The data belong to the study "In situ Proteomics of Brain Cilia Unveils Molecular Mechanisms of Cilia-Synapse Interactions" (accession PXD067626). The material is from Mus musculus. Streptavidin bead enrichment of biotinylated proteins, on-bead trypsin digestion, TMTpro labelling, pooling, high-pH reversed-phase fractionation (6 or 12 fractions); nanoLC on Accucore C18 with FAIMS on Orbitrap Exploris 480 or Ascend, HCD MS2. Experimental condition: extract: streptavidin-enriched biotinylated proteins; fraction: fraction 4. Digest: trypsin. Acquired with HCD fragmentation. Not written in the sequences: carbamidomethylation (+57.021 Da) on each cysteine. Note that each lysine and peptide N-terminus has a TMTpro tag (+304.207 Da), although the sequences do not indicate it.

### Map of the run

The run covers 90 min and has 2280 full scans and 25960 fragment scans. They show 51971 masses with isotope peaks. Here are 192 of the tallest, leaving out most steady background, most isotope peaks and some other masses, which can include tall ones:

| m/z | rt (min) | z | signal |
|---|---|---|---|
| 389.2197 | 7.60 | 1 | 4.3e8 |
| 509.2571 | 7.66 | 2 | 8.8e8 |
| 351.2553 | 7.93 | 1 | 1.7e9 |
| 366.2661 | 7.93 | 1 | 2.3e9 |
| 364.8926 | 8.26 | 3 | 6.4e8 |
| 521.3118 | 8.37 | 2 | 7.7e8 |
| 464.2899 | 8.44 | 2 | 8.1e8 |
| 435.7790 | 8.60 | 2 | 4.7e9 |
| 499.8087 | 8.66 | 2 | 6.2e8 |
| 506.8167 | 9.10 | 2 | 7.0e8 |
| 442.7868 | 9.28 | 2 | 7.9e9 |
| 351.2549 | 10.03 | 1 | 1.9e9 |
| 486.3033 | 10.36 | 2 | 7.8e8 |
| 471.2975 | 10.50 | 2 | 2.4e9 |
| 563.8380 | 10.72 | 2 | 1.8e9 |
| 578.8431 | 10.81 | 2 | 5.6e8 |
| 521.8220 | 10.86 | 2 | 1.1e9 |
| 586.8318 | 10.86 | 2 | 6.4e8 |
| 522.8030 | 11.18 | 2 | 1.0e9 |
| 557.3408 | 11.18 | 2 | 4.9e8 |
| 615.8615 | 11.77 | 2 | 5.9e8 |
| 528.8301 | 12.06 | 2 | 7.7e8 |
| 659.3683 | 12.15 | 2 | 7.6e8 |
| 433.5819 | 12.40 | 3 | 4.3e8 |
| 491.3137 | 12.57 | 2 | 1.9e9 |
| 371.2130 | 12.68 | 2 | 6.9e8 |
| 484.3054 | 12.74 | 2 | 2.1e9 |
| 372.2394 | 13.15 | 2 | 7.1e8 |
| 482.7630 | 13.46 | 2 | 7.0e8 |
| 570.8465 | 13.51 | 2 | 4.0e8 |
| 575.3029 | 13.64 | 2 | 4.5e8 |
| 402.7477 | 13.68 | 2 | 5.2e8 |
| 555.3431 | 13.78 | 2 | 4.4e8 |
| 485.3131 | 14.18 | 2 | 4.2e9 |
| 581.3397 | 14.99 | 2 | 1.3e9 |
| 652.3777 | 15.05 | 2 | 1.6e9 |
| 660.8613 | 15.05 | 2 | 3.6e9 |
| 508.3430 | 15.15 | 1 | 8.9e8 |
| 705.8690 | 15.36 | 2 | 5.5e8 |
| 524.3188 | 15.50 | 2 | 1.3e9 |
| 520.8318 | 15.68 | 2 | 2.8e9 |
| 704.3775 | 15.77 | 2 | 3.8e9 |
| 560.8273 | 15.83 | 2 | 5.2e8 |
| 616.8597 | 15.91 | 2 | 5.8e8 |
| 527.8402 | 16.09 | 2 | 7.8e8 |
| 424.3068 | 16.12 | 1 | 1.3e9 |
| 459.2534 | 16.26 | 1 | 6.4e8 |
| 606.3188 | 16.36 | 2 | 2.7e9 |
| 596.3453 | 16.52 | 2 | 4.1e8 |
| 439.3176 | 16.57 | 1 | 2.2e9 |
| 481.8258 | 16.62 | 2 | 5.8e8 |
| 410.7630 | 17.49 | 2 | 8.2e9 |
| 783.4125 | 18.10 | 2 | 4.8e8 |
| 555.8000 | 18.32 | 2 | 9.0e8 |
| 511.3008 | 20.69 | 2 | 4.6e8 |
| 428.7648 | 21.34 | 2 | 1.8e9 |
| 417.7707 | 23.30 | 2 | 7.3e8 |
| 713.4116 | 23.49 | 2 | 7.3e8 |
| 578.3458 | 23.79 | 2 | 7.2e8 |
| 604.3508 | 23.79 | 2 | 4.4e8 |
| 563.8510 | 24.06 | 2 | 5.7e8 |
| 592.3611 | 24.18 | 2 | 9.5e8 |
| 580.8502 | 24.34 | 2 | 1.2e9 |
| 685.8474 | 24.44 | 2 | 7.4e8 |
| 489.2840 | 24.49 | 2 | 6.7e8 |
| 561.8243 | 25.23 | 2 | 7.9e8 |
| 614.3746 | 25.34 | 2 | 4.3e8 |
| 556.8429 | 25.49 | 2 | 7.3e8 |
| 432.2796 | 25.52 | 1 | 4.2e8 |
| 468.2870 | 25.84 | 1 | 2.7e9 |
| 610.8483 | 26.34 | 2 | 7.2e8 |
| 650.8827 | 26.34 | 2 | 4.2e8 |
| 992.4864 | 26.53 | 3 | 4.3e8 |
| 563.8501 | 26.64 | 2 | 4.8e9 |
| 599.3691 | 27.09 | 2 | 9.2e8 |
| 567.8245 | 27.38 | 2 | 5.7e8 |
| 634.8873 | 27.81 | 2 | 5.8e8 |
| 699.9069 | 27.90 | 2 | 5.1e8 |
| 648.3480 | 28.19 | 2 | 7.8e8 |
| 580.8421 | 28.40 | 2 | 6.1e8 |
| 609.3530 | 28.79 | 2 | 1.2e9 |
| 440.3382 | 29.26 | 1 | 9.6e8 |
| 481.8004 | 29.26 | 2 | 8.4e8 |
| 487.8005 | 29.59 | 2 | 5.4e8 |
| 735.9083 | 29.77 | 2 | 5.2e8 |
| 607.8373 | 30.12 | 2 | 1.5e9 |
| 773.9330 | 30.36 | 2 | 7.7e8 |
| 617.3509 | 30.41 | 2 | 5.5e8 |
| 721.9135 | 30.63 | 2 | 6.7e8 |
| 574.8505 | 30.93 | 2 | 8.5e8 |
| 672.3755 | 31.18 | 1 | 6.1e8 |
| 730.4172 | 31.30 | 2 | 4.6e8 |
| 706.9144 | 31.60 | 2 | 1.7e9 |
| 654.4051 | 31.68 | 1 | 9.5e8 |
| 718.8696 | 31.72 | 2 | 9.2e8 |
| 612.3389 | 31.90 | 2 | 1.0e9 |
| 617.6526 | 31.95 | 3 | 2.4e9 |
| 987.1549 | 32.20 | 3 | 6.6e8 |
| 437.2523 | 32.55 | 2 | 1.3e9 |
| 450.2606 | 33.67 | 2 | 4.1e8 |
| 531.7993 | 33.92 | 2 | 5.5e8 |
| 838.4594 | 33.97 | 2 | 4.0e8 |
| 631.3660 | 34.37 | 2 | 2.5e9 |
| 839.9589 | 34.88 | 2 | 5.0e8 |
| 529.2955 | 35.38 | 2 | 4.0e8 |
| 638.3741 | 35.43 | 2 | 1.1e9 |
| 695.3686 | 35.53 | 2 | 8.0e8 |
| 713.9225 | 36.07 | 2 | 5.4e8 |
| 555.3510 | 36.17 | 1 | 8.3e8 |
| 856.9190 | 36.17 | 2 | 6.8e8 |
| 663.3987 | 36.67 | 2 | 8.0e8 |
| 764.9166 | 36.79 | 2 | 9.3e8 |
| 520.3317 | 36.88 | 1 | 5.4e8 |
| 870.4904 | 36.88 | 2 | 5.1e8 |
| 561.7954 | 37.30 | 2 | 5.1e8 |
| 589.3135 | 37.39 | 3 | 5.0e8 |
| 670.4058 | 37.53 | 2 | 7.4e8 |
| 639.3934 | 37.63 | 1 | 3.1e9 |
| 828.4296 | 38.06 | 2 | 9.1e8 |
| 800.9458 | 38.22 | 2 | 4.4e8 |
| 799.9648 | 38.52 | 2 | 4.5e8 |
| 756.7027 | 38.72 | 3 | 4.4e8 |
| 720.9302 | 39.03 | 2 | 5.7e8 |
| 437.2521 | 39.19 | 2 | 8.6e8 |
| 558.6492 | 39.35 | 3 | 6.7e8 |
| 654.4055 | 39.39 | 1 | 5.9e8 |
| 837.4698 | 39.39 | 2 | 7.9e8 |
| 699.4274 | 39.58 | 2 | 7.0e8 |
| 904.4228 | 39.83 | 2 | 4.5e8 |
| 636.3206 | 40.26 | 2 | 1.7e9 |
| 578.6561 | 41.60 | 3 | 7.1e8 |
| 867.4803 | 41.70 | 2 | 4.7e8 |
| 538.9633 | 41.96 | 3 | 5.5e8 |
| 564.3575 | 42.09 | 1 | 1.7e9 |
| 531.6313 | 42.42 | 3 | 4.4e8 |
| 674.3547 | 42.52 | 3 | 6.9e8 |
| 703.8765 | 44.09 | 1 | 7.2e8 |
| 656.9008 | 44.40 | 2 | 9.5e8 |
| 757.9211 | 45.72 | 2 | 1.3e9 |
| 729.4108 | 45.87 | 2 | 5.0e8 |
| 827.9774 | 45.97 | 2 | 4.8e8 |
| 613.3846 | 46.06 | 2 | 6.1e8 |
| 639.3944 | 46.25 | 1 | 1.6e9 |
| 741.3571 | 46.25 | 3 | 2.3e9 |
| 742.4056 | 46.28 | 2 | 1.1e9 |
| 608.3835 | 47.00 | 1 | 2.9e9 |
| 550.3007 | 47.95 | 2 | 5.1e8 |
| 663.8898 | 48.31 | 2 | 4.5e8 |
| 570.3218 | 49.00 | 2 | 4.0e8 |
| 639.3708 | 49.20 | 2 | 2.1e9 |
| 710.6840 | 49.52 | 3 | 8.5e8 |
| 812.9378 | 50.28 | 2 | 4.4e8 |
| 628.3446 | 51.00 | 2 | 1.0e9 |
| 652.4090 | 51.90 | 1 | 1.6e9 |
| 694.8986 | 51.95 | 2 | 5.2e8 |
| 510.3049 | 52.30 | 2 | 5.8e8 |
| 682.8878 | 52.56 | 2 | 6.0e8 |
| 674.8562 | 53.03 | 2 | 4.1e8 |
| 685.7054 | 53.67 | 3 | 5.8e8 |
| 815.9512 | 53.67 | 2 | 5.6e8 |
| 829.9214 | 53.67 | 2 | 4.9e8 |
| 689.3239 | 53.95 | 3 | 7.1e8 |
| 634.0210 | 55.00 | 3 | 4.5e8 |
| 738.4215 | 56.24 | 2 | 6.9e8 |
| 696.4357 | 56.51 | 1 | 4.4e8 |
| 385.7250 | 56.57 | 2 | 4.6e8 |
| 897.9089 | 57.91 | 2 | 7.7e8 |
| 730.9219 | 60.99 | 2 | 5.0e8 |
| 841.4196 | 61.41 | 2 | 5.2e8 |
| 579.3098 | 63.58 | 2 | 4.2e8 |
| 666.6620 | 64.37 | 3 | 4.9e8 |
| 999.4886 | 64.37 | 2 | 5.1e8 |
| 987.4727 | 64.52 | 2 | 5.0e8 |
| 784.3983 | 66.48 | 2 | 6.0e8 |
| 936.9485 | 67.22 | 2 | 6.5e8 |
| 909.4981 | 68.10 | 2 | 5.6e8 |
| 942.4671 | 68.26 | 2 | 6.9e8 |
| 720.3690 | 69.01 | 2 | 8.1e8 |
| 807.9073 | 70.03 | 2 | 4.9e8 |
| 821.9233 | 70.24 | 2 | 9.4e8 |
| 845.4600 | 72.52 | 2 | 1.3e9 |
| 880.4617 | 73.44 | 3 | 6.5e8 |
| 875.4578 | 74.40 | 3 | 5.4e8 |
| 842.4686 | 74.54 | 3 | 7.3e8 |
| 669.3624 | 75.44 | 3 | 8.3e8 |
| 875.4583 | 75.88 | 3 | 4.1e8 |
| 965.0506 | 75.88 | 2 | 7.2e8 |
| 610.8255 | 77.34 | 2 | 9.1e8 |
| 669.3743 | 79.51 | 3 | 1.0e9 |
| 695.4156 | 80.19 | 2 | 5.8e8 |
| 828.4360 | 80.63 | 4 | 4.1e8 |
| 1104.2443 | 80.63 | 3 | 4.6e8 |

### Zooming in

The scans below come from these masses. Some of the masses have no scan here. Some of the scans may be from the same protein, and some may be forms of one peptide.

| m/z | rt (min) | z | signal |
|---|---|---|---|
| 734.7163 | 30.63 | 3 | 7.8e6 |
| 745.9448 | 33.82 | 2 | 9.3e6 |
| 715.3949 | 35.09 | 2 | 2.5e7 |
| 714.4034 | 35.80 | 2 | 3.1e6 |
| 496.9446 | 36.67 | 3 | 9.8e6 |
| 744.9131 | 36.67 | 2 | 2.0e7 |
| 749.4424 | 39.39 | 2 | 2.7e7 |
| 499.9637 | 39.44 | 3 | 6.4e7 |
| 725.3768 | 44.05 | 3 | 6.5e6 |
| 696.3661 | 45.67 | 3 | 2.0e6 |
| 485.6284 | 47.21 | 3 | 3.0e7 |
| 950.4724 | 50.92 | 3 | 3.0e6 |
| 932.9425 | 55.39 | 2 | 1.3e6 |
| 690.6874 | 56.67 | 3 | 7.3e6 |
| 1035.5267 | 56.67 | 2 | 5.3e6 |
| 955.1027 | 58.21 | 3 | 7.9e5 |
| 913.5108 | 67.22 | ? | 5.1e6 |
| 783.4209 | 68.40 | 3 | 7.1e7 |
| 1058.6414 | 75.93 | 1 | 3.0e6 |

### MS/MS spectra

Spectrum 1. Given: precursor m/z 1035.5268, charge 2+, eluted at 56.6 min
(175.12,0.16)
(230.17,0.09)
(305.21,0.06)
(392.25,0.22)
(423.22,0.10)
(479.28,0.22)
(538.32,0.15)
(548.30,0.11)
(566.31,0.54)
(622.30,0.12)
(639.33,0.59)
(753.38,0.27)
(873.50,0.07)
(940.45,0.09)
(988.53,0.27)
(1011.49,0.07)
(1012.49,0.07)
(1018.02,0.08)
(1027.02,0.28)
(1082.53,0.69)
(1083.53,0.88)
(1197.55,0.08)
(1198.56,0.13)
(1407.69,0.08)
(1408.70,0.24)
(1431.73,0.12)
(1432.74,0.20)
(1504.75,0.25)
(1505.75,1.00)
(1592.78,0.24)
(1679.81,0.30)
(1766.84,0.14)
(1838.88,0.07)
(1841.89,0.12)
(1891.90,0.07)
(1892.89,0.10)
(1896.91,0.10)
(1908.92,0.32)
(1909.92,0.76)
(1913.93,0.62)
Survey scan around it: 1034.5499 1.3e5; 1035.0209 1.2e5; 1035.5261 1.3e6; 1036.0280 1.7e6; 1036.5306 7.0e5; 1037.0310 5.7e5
Peptide call: SSSPPIDAATAEPYGFR
Confidence: almost certain, 99%
Peak identities: {"y1": 175.12, "y5": 639.33, "y8": 940.45, "y9": 1011.49, "y10": 1082.53, "y11": 1197.55, "y13": 1407.69, "y14": 1504.75, "b1": 392.25, "b2": 479.28, "b3": 566.31, "b6": 873.50, "b7": 988.53, "b12": 1431.73, "y5-NH3": 622.30, "b3-H2O": 548.30, "a3": 538.32, "parent-NH3++": 1027.02, "internal-PPID": 423.22, "tag ion": 305.21, "y9 isotope": 1012.49, "y10 isotope": 1083.53, "b12 isotope": 1432.74}

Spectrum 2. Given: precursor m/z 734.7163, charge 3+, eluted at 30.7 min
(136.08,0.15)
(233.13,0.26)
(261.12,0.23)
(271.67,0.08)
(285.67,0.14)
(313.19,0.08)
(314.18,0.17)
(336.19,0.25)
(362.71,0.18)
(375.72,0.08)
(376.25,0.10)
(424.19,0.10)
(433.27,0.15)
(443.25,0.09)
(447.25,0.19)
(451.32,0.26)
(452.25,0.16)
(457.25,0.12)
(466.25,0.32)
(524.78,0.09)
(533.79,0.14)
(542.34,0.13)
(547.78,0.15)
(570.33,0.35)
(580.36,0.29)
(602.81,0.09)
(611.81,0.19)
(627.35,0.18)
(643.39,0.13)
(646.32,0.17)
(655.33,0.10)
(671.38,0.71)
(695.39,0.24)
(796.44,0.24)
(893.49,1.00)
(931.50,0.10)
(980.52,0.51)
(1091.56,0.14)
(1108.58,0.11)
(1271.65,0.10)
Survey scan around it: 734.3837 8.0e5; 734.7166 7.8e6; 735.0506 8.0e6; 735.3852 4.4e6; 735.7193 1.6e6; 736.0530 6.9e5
Peptide call: AGHTPYYQSPTDEK
Confidence: almost certain, 99%
Peak identities: {"y1": 451.32, "y2": 580.36, "y3": 695.39, "y4": 796.44, "y5": 893.49, "y5++": 447.25, "y6": 980.52, "y7": 1108.58, "y8": 1271.65, "b1": 376.25, "b2": 433.27, "b3": 570.33, "b3++": 285.67, "b4": 671.38, "b4++": 336.19, "b6": 931.50, "b6++": 466.25, "b7++": 547.78, "b8++": 611.81, "b9++": 655.33, "y7-NH3": 1091.56, "b5-H2O++": 375.72, "b6-H2O++": 457.25, "b8-H2O++": 602.81, "b9-H2O++": 646.32, "a3": 542.34, "a4": 643.39, "internal-PY-CO": 233.13, "internal-PY": 261.12, "internal-PYY": 424.19, "imm(Y)": 136.08}

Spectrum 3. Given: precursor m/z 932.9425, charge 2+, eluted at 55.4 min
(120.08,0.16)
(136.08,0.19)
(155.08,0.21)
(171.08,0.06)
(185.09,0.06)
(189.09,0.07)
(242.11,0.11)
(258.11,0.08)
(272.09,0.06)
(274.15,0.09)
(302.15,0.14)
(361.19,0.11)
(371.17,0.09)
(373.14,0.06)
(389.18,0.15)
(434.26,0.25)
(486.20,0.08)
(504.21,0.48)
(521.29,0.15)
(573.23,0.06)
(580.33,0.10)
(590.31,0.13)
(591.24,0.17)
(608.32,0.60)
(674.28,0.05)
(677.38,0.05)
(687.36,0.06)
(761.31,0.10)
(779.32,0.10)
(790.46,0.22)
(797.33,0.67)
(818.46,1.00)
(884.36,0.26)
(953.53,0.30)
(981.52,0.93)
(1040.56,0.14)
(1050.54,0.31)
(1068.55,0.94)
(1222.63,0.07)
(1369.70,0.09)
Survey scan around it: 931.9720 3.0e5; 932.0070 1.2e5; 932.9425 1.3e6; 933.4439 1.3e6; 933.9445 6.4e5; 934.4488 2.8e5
Peptide call: ESSPLYSPGFSDSTS
Confidence: almost certain, 99%
Peak identities: {"y8": 797.33, "y9": 884.36, "b1": 434.26, "b2": 521.29, "b3": 608.32, "b5": 818.46, "b6": 981.52, "b7": 1068.55, "b9": 1222.63, "b10": 1369.70, "y2-H2O": 189.09, "y8-H2O": 779.32, "b3-H2O": 590.31, "b4-H2O": 687.36, "b7-H2O": 1050.54, "a3": 580.33, "a5": 790.46, "a6": 953.53, "a7": 1040.56, "internal-PG": 155.08, "internal-SP": 185.09, "internal-SPG": 242.11, "internal-PGF": 302.15, "internal-SPGF": 389.18, "internal-PGFSD": 504.21, "internal-PGFSDS": 591.24, "imm(F)": 120.08, "imm(Y)": 136.08}

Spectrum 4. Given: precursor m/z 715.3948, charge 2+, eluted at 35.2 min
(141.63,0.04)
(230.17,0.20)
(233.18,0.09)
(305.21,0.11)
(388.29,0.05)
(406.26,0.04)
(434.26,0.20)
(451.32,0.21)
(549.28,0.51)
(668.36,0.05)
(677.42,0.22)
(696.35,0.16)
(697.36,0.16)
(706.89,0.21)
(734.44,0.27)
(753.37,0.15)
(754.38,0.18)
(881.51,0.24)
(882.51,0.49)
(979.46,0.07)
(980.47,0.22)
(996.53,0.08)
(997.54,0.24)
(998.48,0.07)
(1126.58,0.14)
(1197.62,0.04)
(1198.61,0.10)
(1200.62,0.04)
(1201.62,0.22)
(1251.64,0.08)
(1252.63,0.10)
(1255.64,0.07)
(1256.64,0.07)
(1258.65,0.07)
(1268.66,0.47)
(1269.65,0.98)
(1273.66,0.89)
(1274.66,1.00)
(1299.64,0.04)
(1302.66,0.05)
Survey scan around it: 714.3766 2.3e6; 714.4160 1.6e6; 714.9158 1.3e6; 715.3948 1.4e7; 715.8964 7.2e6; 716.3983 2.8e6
Peptide call: EDFGPEK
Confidence: almost certain, 99%
Peak identities: {"y1": 451.32, "y3": 677.42, "y4": 734.44, "y5": 881.51, "y6": 996.53, "b1": 434.26, "b2": 549.28, "b3": 696.35, "b4": 753.37, "b6": 979.46, "a1": 406.26, "a3": 668.36, "tag ion": 305.21}

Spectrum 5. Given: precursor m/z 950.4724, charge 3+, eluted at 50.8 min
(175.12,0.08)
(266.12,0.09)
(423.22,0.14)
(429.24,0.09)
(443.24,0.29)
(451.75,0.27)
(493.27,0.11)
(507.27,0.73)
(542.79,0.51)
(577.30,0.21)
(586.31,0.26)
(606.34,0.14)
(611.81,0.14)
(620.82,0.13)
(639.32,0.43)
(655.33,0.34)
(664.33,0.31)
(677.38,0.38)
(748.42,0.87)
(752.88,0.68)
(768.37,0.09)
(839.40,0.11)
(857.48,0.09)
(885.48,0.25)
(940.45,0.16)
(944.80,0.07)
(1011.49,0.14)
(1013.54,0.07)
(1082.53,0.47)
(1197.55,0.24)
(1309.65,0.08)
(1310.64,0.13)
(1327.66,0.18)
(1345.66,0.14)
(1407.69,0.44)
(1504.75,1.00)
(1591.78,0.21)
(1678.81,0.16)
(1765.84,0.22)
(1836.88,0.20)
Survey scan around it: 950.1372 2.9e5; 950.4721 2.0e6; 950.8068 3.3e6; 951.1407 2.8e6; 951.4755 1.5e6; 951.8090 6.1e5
Against scan 1, the neutral mass is about 779.36 Da heavier. The peaks in common include scan 1's y1, y5, y8, y9, y10, y11, y13 and y14. Shifted by that mass: scan 1's b3 to 1345.66 (b11 here).
Peptide call: ETAAAHQASSSPPIDAATAEPYGFR
Confidence: almost certain, 99%
Peak identities: {"y1": 175.12, "y5": 639.32, "y6": 768.37, "y7": 839.40, "y8": 940.45, "y9": 1011.49, "y10": 1082.53, "y11": 1197.55, "y12": 1310.64, "y13": 1407.69, "y14": 1504.75, "y14++": 752.88, "y15": 1591.78, "y16": 1678.81, "y17": 1765.84, "y18": 1836.88, "b3": 606.34, "b4": 677.38, "b5": 748.42, "b6": 885.48, "b6++": 443.24, "b7": 1013.54, "b7++": 507.27, "b8++": 542.79, "b9++": 586.31, "b11": 1345.66, "b9-H2O++": 577.30, "b10-H2O++": 620.82, "b11-H2O": 1327.66, "b11-H2O++": 664.33, "a6": 857.48, "parent-NH3+++": 944.80, "internal-HQ": 266.12, "internal-PPID": 423.22}

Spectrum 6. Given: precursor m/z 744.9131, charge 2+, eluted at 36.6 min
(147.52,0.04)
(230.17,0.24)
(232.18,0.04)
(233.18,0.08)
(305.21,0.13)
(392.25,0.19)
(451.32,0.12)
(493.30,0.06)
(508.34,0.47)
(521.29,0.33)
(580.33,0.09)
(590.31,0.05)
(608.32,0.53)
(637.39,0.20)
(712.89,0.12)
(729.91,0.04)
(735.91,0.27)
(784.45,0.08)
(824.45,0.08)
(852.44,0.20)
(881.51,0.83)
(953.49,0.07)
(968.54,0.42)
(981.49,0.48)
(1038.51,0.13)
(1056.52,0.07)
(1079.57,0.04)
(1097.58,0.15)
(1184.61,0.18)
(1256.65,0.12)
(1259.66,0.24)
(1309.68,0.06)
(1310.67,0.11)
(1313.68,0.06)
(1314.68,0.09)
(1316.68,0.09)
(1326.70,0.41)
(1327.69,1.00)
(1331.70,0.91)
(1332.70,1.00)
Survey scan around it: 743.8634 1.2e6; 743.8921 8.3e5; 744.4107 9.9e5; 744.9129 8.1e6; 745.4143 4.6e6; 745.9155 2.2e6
Peptide call: SESPFEGK
Confidence: almost certain, 99%
Peak identities: {"y1": 451.32, "y2": 508.34, "y3": 637.39, "y4": 784.45, "y5": 881.51, "y6": 968.54, "y7": 1097.58, "b1": 392.25, "b2": 521.29, "b3": 608.32, "b5": 852.44, "b6": 981.49, "b7": 1038.51, "y7-H2O": 1079.57, "b3-H2O": 590.31, "a2": 493.30, "a3": 580.33, "a5": 824.45, "a6": 953.49, "parent-H2O++": 735.91, "tag ion": 305.21}

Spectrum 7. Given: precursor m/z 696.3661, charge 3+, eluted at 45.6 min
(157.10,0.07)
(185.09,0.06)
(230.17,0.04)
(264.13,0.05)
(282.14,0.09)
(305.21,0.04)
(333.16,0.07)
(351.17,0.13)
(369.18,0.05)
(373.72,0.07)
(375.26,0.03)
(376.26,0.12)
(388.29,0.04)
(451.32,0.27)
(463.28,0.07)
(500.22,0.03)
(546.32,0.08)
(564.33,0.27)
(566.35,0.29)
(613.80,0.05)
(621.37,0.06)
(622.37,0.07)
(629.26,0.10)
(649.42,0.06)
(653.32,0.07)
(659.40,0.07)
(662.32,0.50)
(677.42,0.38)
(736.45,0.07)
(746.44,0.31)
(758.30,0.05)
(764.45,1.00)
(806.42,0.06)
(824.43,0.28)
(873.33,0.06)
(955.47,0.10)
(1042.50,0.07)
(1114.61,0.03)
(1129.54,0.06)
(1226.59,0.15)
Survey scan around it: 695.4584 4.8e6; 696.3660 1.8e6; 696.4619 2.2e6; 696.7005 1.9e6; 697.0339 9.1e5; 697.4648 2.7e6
Peptide call: ASTISPPSSMEEDK
Confidence: almost certain, 99%
Peak identities: {"y1": 451.32, "y2": 566.35, "y4": 824.43, "y5": 955.47, "y6": 1042.50, "y7": 1129.54, "y8": 1226.59, "y8++": 613.80, "y9++": 662.32, "b1": 376.26, "b2": 463.28, "b3": 564.33, "b4": 677.42, "b5": 764.45, "y4-H2O": 806.42, "y9-H2O++": 653.32, "b3-H2O": 546.32, "b4-H2O": 659.40, "b5-H2O": 746.44, "b9-H2O": 1114.61, "a4": 649.42, "a5": 736.45, "internal-SP-CO": 157.10, "internal-SP": 185.09, "internal-SPP-H2O": 264.13, "internal-SPP": 282.14, "internal-SPPS": 369.18, "internal-PPSSM": 500.22, "internal-PPSSME": 629.26, "tag ion": 305.21}

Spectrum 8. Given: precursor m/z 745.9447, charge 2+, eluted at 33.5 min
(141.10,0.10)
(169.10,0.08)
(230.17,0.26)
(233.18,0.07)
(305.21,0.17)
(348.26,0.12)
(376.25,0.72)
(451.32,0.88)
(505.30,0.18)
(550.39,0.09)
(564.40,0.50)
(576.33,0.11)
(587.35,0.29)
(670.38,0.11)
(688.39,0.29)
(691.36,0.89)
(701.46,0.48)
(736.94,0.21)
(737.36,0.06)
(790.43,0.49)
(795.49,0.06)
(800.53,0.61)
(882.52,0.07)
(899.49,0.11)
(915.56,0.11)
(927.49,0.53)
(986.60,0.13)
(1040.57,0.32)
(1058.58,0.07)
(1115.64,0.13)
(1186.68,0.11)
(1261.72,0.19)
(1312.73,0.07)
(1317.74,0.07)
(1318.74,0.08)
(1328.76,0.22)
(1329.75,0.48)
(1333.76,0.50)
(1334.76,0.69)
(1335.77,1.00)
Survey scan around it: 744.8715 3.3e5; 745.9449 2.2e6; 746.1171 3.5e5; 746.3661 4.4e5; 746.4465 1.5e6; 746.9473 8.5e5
Peptide call: AEADVHLK
Confidence: almost certain, 99%
Peak identities: {"y1": 451.32, "y2": 564.40, "y3": 701.46, "y4": 800.53, "y5": 915.56, "y6": 986.60, "y7": 1115.64, "b1": 376.25, "b2": 505.30, "b3": 576.33, "b4": 691.36, "b5": 790.43, "b6": 927.49, "b7": 1040.57, "a1": 348.26, "a6": 899.49, "parent-H2O++": 736.94, "tag ion": 305.21}

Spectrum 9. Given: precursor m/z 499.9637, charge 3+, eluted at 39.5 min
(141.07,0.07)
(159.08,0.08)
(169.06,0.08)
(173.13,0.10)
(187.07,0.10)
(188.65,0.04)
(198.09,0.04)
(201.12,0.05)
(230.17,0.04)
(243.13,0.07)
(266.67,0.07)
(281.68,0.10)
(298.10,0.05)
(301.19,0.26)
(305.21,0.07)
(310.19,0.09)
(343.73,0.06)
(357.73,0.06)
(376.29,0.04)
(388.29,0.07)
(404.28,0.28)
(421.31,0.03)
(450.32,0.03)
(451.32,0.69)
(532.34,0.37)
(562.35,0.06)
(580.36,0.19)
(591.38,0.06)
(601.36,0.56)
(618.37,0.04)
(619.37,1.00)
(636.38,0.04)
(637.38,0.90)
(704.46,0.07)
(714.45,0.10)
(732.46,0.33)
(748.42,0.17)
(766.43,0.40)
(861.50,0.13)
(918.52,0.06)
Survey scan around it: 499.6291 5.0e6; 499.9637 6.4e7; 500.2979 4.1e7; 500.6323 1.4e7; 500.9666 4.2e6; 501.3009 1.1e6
Peptide call: VQSLEGEK
Confidence: almost certain, 99%
Peak identities: {"y1": 451.32, "y2": 580.36, "y3": 637.38, "y4": 766.43, "b1": 404.28, "b2": 532.34, "b3": 619.37, "b4": 732.46, "b5": 861.50, "b6": 918.52, "y2-H2O": 562.35, "y2-H2O++": 281.68, "y3-H2O++": 310.19, "y4-H2O": 748.42, "b3-H2O": 601.36, "b4-H2O": 714.45, "a1": 376.29, "a3": 591.38, "a4": 704.46, "internal-EG-CO": 159.08, "internal-EG-H2O": 169.06, "internal-SL-CO": 173.13, "internal-EG": 187.07, "internal-SL": 201.12, "internal-LE": 243.13, "tag ion": 305.21}

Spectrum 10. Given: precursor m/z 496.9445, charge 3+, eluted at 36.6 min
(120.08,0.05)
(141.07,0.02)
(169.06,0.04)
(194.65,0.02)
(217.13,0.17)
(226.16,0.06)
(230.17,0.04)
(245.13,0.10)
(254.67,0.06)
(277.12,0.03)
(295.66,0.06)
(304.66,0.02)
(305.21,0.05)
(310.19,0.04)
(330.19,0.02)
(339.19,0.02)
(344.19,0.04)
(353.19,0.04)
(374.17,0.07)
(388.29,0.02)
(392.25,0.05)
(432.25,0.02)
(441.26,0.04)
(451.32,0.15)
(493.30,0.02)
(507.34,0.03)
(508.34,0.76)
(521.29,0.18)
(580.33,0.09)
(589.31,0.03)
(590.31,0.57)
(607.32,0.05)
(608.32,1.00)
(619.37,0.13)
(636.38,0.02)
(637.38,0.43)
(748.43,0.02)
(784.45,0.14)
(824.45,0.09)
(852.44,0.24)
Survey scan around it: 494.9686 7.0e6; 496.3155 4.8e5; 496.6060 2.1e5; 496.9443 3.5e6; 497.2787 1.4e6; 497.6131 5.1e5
The same neutral mass as scan 6, in a different charge state and at about the same time. Shared peaks include that scan's b1, b2, b3, b5, y1, y2, y3 and y4.
Peptide call: SESPFEGK
Confidence: almost certain, 99%
Peak identities: {"y1": 451.32, "y1++": 226.16, "y2": 508.34, "y2++": 254.67, "y3": 637.38, "y4": 784.45, "y5++": 441.26, "b1": 392.25, "b2": 521.29, "b3": 608.32, "b5": 852.44, "y3-H2O": 619.37, "y3-H2O++": 310.19, "y5-H2O++": 432.25, "b3-H2O": 590.31, "a2": 493.30, "a3": 580.33, "a5": 824.45, "internal-PF-CO": 217.13, "internal-PF": 245.13, "internal-FE": 277.12, "internal-PFE": 374.17, "imm(F)": 120.08, "tag ion": 305.21}

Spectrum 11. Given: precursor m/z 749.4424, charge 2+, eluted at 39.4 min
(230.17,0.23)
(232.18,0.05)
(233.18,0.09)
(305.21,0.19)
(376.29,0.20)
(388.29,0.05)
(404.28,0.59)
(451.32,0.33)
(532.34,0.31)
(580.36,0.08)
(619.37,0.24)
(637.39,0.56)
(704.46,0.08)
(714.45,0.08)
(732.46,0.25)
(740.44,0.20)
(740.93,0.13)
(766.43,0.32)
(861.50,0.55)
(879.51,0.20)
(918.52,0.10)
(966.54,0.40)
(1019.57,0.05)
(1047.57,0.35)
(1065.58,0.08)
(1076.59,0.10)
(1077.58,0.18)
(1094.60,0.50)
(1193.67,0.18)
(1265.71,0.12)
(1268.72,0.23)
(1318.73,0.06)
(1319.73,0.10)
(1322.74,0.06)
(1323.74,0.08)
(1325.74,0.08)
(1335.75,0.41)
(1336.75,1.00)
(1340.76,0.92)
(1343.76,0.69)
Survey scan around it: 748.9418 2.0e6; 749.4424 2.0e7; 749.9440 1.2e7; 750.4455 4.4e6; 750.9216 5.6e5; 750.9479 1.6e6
Same neutral mass as scan 9, at another charge and at about the same time. Recurring here: that scan's b3, b4, b5, b6, y1, y2, y3 and y4.
Peptide call: VQSLEGEK
Confidence: almost certain, 99%
Peak identities: {"y1": 451.32, "y2": 580.36, "y3": 637.39, "y4": 766.43, "y5": 879.51, "y6": 966.54, "y7": 1094.60, "b1": 404.28, "b2": 532.34, "b3": 619.37, "b4": 732.46, "b5": 861.50, "b6": 918.52, "b7": 1047.57, "y7-H2O": 1076.59, "y7-NH3": 1077.58, "b4-H2O": 714.45, "a1": 376.29, "a4": 704.46, "a7": 1019.57, "parent-H2O++": 740.44, "parent-NH3++": 740.93, "tag ion": 305.21}

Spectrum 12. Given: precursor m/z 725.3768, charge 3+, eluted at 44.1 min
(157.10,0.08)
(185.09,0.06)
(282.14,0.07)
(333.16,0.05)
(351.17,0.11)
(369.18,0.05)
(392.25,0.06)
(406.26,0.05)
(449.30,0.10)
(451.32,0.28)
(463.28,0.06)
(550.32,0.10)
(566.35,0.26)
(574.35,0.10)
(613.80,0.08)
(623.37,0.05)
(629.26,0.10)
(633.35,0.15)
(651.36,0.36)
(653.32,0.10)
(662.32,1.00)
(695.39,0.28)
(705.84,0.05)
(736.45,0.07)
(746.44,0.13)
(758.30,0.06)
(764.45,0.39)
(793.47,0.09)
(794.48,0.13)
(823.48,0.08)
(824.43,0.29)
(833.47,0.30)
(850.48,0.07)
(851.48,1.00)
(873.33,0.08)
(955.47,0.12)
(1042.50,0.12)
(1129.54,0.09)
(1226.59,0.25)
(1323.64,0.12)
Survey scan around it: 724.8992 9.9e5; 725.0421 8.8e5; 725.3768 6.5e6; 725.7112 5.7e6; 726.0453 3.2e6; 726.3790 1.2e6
Compared with scan 7, this peptide measures about 87.03 Da heavier. Shared peaks include that scan's y2, y4, y5, y6, y7, y8, y8++ and y9++. Shifted by that mass: scan 7's b1 to 463.28 (b2 here), b2 to 550.32 (b3 here), b3 to 651.36 (b4 here), b4 to 764.45 (b5 here), b5 to 851.48 (b6 here).
Peptide call: SASTISPPSSMEEDK
Confidence: almost certain, 99%
Peak identities: {"y1": 451.32, "y2": 566.35, "y3": 695.39, "y4": 824.43, "y5": 955.47, "y6": 1042.50, "y7": 1129.54, "y8": 1226.59, "y8++": 613.80, "y9": 1323.64, "y9++": 662.32, "y10++": 705.84, "b1": 392.25, "b2": 463.28, "b3": 550.32, "b4": 651.36, "b5": 764.45, "b6": 851.48, "y9-H2O++": 653.32, "b4-H2O": 633.35, "b5-H2O": 746.44, "b6-H2O": 833.47, "a4": 623.37, "a5": 736.45, "a6": 823.48, "internal-SP-CO": 157.10, "internal-SP": 185.09, "internal-SPP": 282.14, "internal-SPPS": 369.18, "internal-PPSSME": 629.26}

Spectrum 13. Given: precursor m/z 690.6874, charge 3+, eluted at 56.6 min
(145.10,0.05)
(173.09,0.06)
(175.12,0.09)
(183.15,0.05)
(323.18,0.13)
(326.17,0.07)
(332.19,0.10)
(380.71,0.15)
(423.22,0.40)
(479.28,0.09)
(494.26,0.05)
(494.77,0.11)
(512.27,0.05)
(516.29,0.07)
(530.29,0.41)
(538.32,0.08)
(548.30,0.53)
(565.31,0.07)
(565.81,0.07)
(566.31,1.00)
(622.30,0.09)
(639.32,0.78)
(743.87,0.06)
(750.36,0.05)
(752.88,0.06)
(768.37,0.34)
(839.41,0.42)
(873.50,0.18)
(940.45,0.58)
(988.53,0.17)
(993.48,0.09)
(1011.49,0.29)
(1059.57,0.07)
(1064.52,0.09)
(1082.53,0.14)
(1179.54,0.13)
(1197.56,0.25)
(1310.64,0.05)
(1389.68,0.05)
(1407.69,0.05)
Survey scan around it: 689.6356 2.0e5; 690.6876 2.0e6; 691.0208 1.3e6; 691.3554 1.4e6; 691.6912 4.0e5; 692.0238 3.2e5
The same neutral mass as scan 1, at another charge and at about the same time. Shared peaks include that scan's b7, y1, y5, y8, y9, y10, y11 and y13.
Peptide call: SSSPPIDAATAEPYGFR
Confidence: almost certain, 99%
Peak identities: {"y1": 175.12, "y5": 639.32, "y6": 768.37, "y7": 839.41, "y8": 940.45, "y9": 1011.49, "y10": 1082.53, "y11": 1197.56, "y12": 1310.64, "y13": 1407.69, "y14++": 752.88, "b2": 479.28, "b3": 566.31, "b6": 873.50, "b7": 988.53, "b8": 1059.57, "y5-NH3": 622.30, "y6-H2O": 750.36, "y9-H2O": 993.48, "y10-H2O": 1064.52, "y11-H2O": 1179.54, "y13-H2O": 1389.68, "y14-H2O++": 743.87, "b3-H2O": 548.30, "a3": 538.32, "internal-AT-CO": 145.10, "internal-AT": 173.09, "internal-PID": 326.17, "internal-PPID": 423.22, "internal-PPIDA": 494.26}

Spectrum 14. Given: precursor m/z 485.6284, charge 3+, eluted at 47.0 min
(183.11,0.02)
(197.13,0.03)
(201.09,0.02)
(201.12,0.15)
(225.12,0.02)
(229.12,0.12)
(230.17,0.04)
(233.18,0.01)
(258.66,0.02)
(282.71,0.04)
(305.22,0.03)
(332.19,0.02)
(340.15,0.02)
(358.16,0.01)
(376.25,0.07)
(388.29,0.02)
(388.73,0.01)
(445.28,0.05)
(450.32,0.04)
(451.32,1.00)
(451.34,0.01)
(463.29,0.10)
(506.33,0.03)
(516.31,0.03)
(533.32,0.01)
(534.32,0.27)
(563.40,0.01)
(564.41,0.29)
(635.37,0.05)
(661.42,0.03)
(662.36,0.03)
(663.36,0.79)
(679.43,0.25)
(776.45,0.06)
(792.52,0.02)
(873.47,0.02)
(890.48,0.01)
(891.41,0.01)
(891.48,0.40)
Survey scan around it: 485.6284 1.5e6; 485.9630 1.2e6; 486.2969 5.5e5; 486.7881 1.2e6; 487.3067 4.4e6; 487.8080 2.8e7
Peptide call: ASAELDIK
Confidence: almost certain, 99%
Peak identities: {"y1": 451.32, "y2": 564.41, "y2++": 282.71, "y3": 679.43, "y4": 792.52, "b1": 376.25, "b2": 463.29, "b3": 534.32, "b4": 663.36, "b5": 776.45, "b6": 891.48, "y3-H2O": 661.42, "b2-H2O": 445.28, "b3-H2O": 516.31, "b6-H2O": 873.47, "a3": 506.33, "a4": 635.37, "internal-AE": 201.09, "internal-LD-CO": 201.12, "internal-LD": 229.12, "internal-ELD-H2O": 340.15, "internal-ELD": 358.16, "tag ion": 305.22}

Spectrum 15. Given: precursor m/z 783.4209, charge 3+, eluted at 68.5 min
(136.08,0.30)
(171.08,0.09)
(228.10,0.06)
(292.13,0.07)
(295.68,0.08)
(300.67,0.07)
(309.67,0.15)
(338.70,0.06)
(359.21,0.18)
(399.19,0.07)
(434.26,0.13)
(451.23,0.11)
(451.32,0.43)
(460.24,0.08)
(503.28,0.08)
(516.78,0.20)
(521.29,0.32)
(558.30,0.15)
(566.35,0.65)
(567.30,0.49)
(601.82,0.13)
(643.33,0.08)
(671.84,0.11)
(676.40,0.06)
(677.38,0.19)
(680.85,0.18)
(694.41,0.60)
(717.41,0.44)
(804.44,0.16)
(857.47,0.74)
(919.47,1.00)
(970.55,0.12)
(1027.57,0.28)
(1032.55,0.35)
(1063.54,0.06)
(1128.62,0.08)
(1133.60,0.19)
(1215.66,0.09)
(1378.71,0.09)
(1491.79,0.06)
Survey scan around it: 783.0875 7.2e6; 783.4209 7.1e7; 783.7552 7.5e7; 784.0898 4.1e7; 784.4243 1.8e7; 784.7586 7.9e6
Peptide call: ESPVSDLTSTGLYQDK
Confidence: almost certain, 99%
Peak identities: {"y1": 451.32, "y2": 566.35, "y3": 694.41, "y4": 857.47, "y5": 970.55, "y6": 1027.57, "y7": 1128.62, "y8": 1215.66, "b1": 434.26, "b2": 521.29, "b4": 717.41, "b5": 804.44, "b6": 919.47, "b7": 1032.55, "b8": 1133.60, "b11": 1378.71, "b12": 1491.79, "y3-H2O": 676.40, "y3-NH3": 677.38, "y3-H2O++": 338.70, "b2-H2O": 503.28, "internal-YQ": 292.13, "internal-PVSD": 399.19, "imm(Y)": 136.08}

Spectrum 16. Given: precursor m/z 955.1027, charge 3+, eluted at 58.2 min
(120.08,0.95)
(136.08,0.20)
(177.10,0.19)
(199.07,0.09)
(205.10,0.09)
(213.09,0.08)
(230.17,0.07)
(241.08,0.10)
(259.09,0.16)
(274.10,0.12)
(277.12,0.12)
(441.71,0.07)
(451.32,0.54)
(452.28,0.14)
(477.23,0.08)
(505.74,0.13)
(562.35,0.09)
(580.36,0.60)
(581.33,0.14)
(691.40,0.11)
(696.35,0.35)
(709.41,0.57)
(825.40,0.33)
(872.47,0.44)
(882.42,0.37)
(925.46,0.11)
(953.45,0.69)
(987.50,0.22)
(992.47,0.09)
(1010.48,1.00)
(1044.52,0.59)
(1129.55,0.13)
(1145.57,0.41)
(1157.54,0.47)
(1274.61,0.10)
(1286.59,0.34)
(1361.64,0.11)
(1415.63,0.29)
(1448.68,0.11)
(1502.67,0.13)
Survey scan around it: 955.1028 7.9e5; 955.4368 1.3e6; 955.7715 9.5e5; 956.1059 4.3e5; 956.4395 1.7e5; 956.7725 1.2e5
Peptide call: FEDEGAGFEESSETGDYEEK
Confidence: almost certain, 99%
Peak identities: {"y1": 451.32, "y2": 580.36, "y3": 709.41, "y4": 872.47, "y5": 987.50, "y6": 1044.52, "y7": 1145.57, "y8": 1274.61, "y9": 1361.64, "y10": 1448.68, "b1": 452.28, "b2": 581.33, "b3": 696.35, "b4": 825.40, "b5": 882.42, "b6": 953.45, "b7": 1010.48, "b8": 1157.54, "b9": 1286.59, "b10": 1415.63, "b11": 1502.67, "y2-H2O": 562.35, "y3-H2O": 691.40, "b7-H2O": 992.47, "a6": 925.46, "a8": 1129.55, "internal-GF-CO": 177.10, "internal-GF": 205.10, "internal-EE-H2O": 241.08, "internal-EE": 259.09, "internal-TGD": 274.10, "internal-FE": 277.12, "imm(F)": 120.08, "imm(Y)": 136.08}

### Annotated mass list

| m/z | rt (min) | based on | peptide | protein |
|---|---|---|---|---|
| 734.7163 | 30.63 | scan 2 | AGHTPYYQSPTDEK | Map1b |
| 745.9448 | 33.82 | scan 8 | AEADVHLK | Map1b |
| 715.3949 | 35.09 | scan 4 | EDFGPEK | Map1b |
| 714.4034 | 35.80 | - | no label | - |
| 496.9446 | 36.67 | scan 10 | SESPFEGK | Map1b |
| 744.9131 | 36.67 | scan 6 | SESPFEGK | Map1b |
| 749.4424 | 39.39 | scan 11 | VQSLEGEK | Map1b |
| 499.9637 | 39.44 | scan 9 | VQSLEGEK | Map1b |
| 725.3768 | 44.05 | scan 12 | SASTISPPSSMEEDK | Map1b |
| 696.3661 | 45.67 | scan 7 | ASTISPPSSMEEDK | Map1b |
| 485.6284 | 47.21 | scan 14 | ASAELDIK | Map1b |
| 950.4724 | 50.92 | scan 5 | ETAAAHQASSSPPIDAATAEPYGFR | Map1b |
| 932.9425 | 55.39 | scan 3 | ESSPLYSPGFSDSTS | Map1b |
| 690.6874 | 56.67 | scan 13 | SSSPPIDAATAEPYGFR | Map1b |
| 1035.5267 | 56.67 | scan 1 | SSSPPIDAATAEPYGFR | Map1b |
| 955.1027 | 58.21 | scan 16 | FEDEGAGFEESSETGDYEEK | Map1b |
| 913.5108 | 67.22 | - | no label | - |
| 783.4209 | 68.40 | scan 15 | ESPVSDLTSTGLYQDK | Map1b |
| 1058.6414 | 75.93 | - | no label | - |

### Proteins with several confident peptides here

- Scans 1, 2, 3, 4, 5, 6, 7, 8, 9, 10, 11, 12, 13, 14, 15 and 16: 13 peptides of Microtubule-associated protein 1B (Map1b, P14873). These scans cover residues 923-942, 977-984, 1199-1213, 1232-1239, 1326-1339, 1420-1427, 1437-1452, 1465-1471, 1766-1773, 1787-1801 and 1805-1829 of its 2464 residues.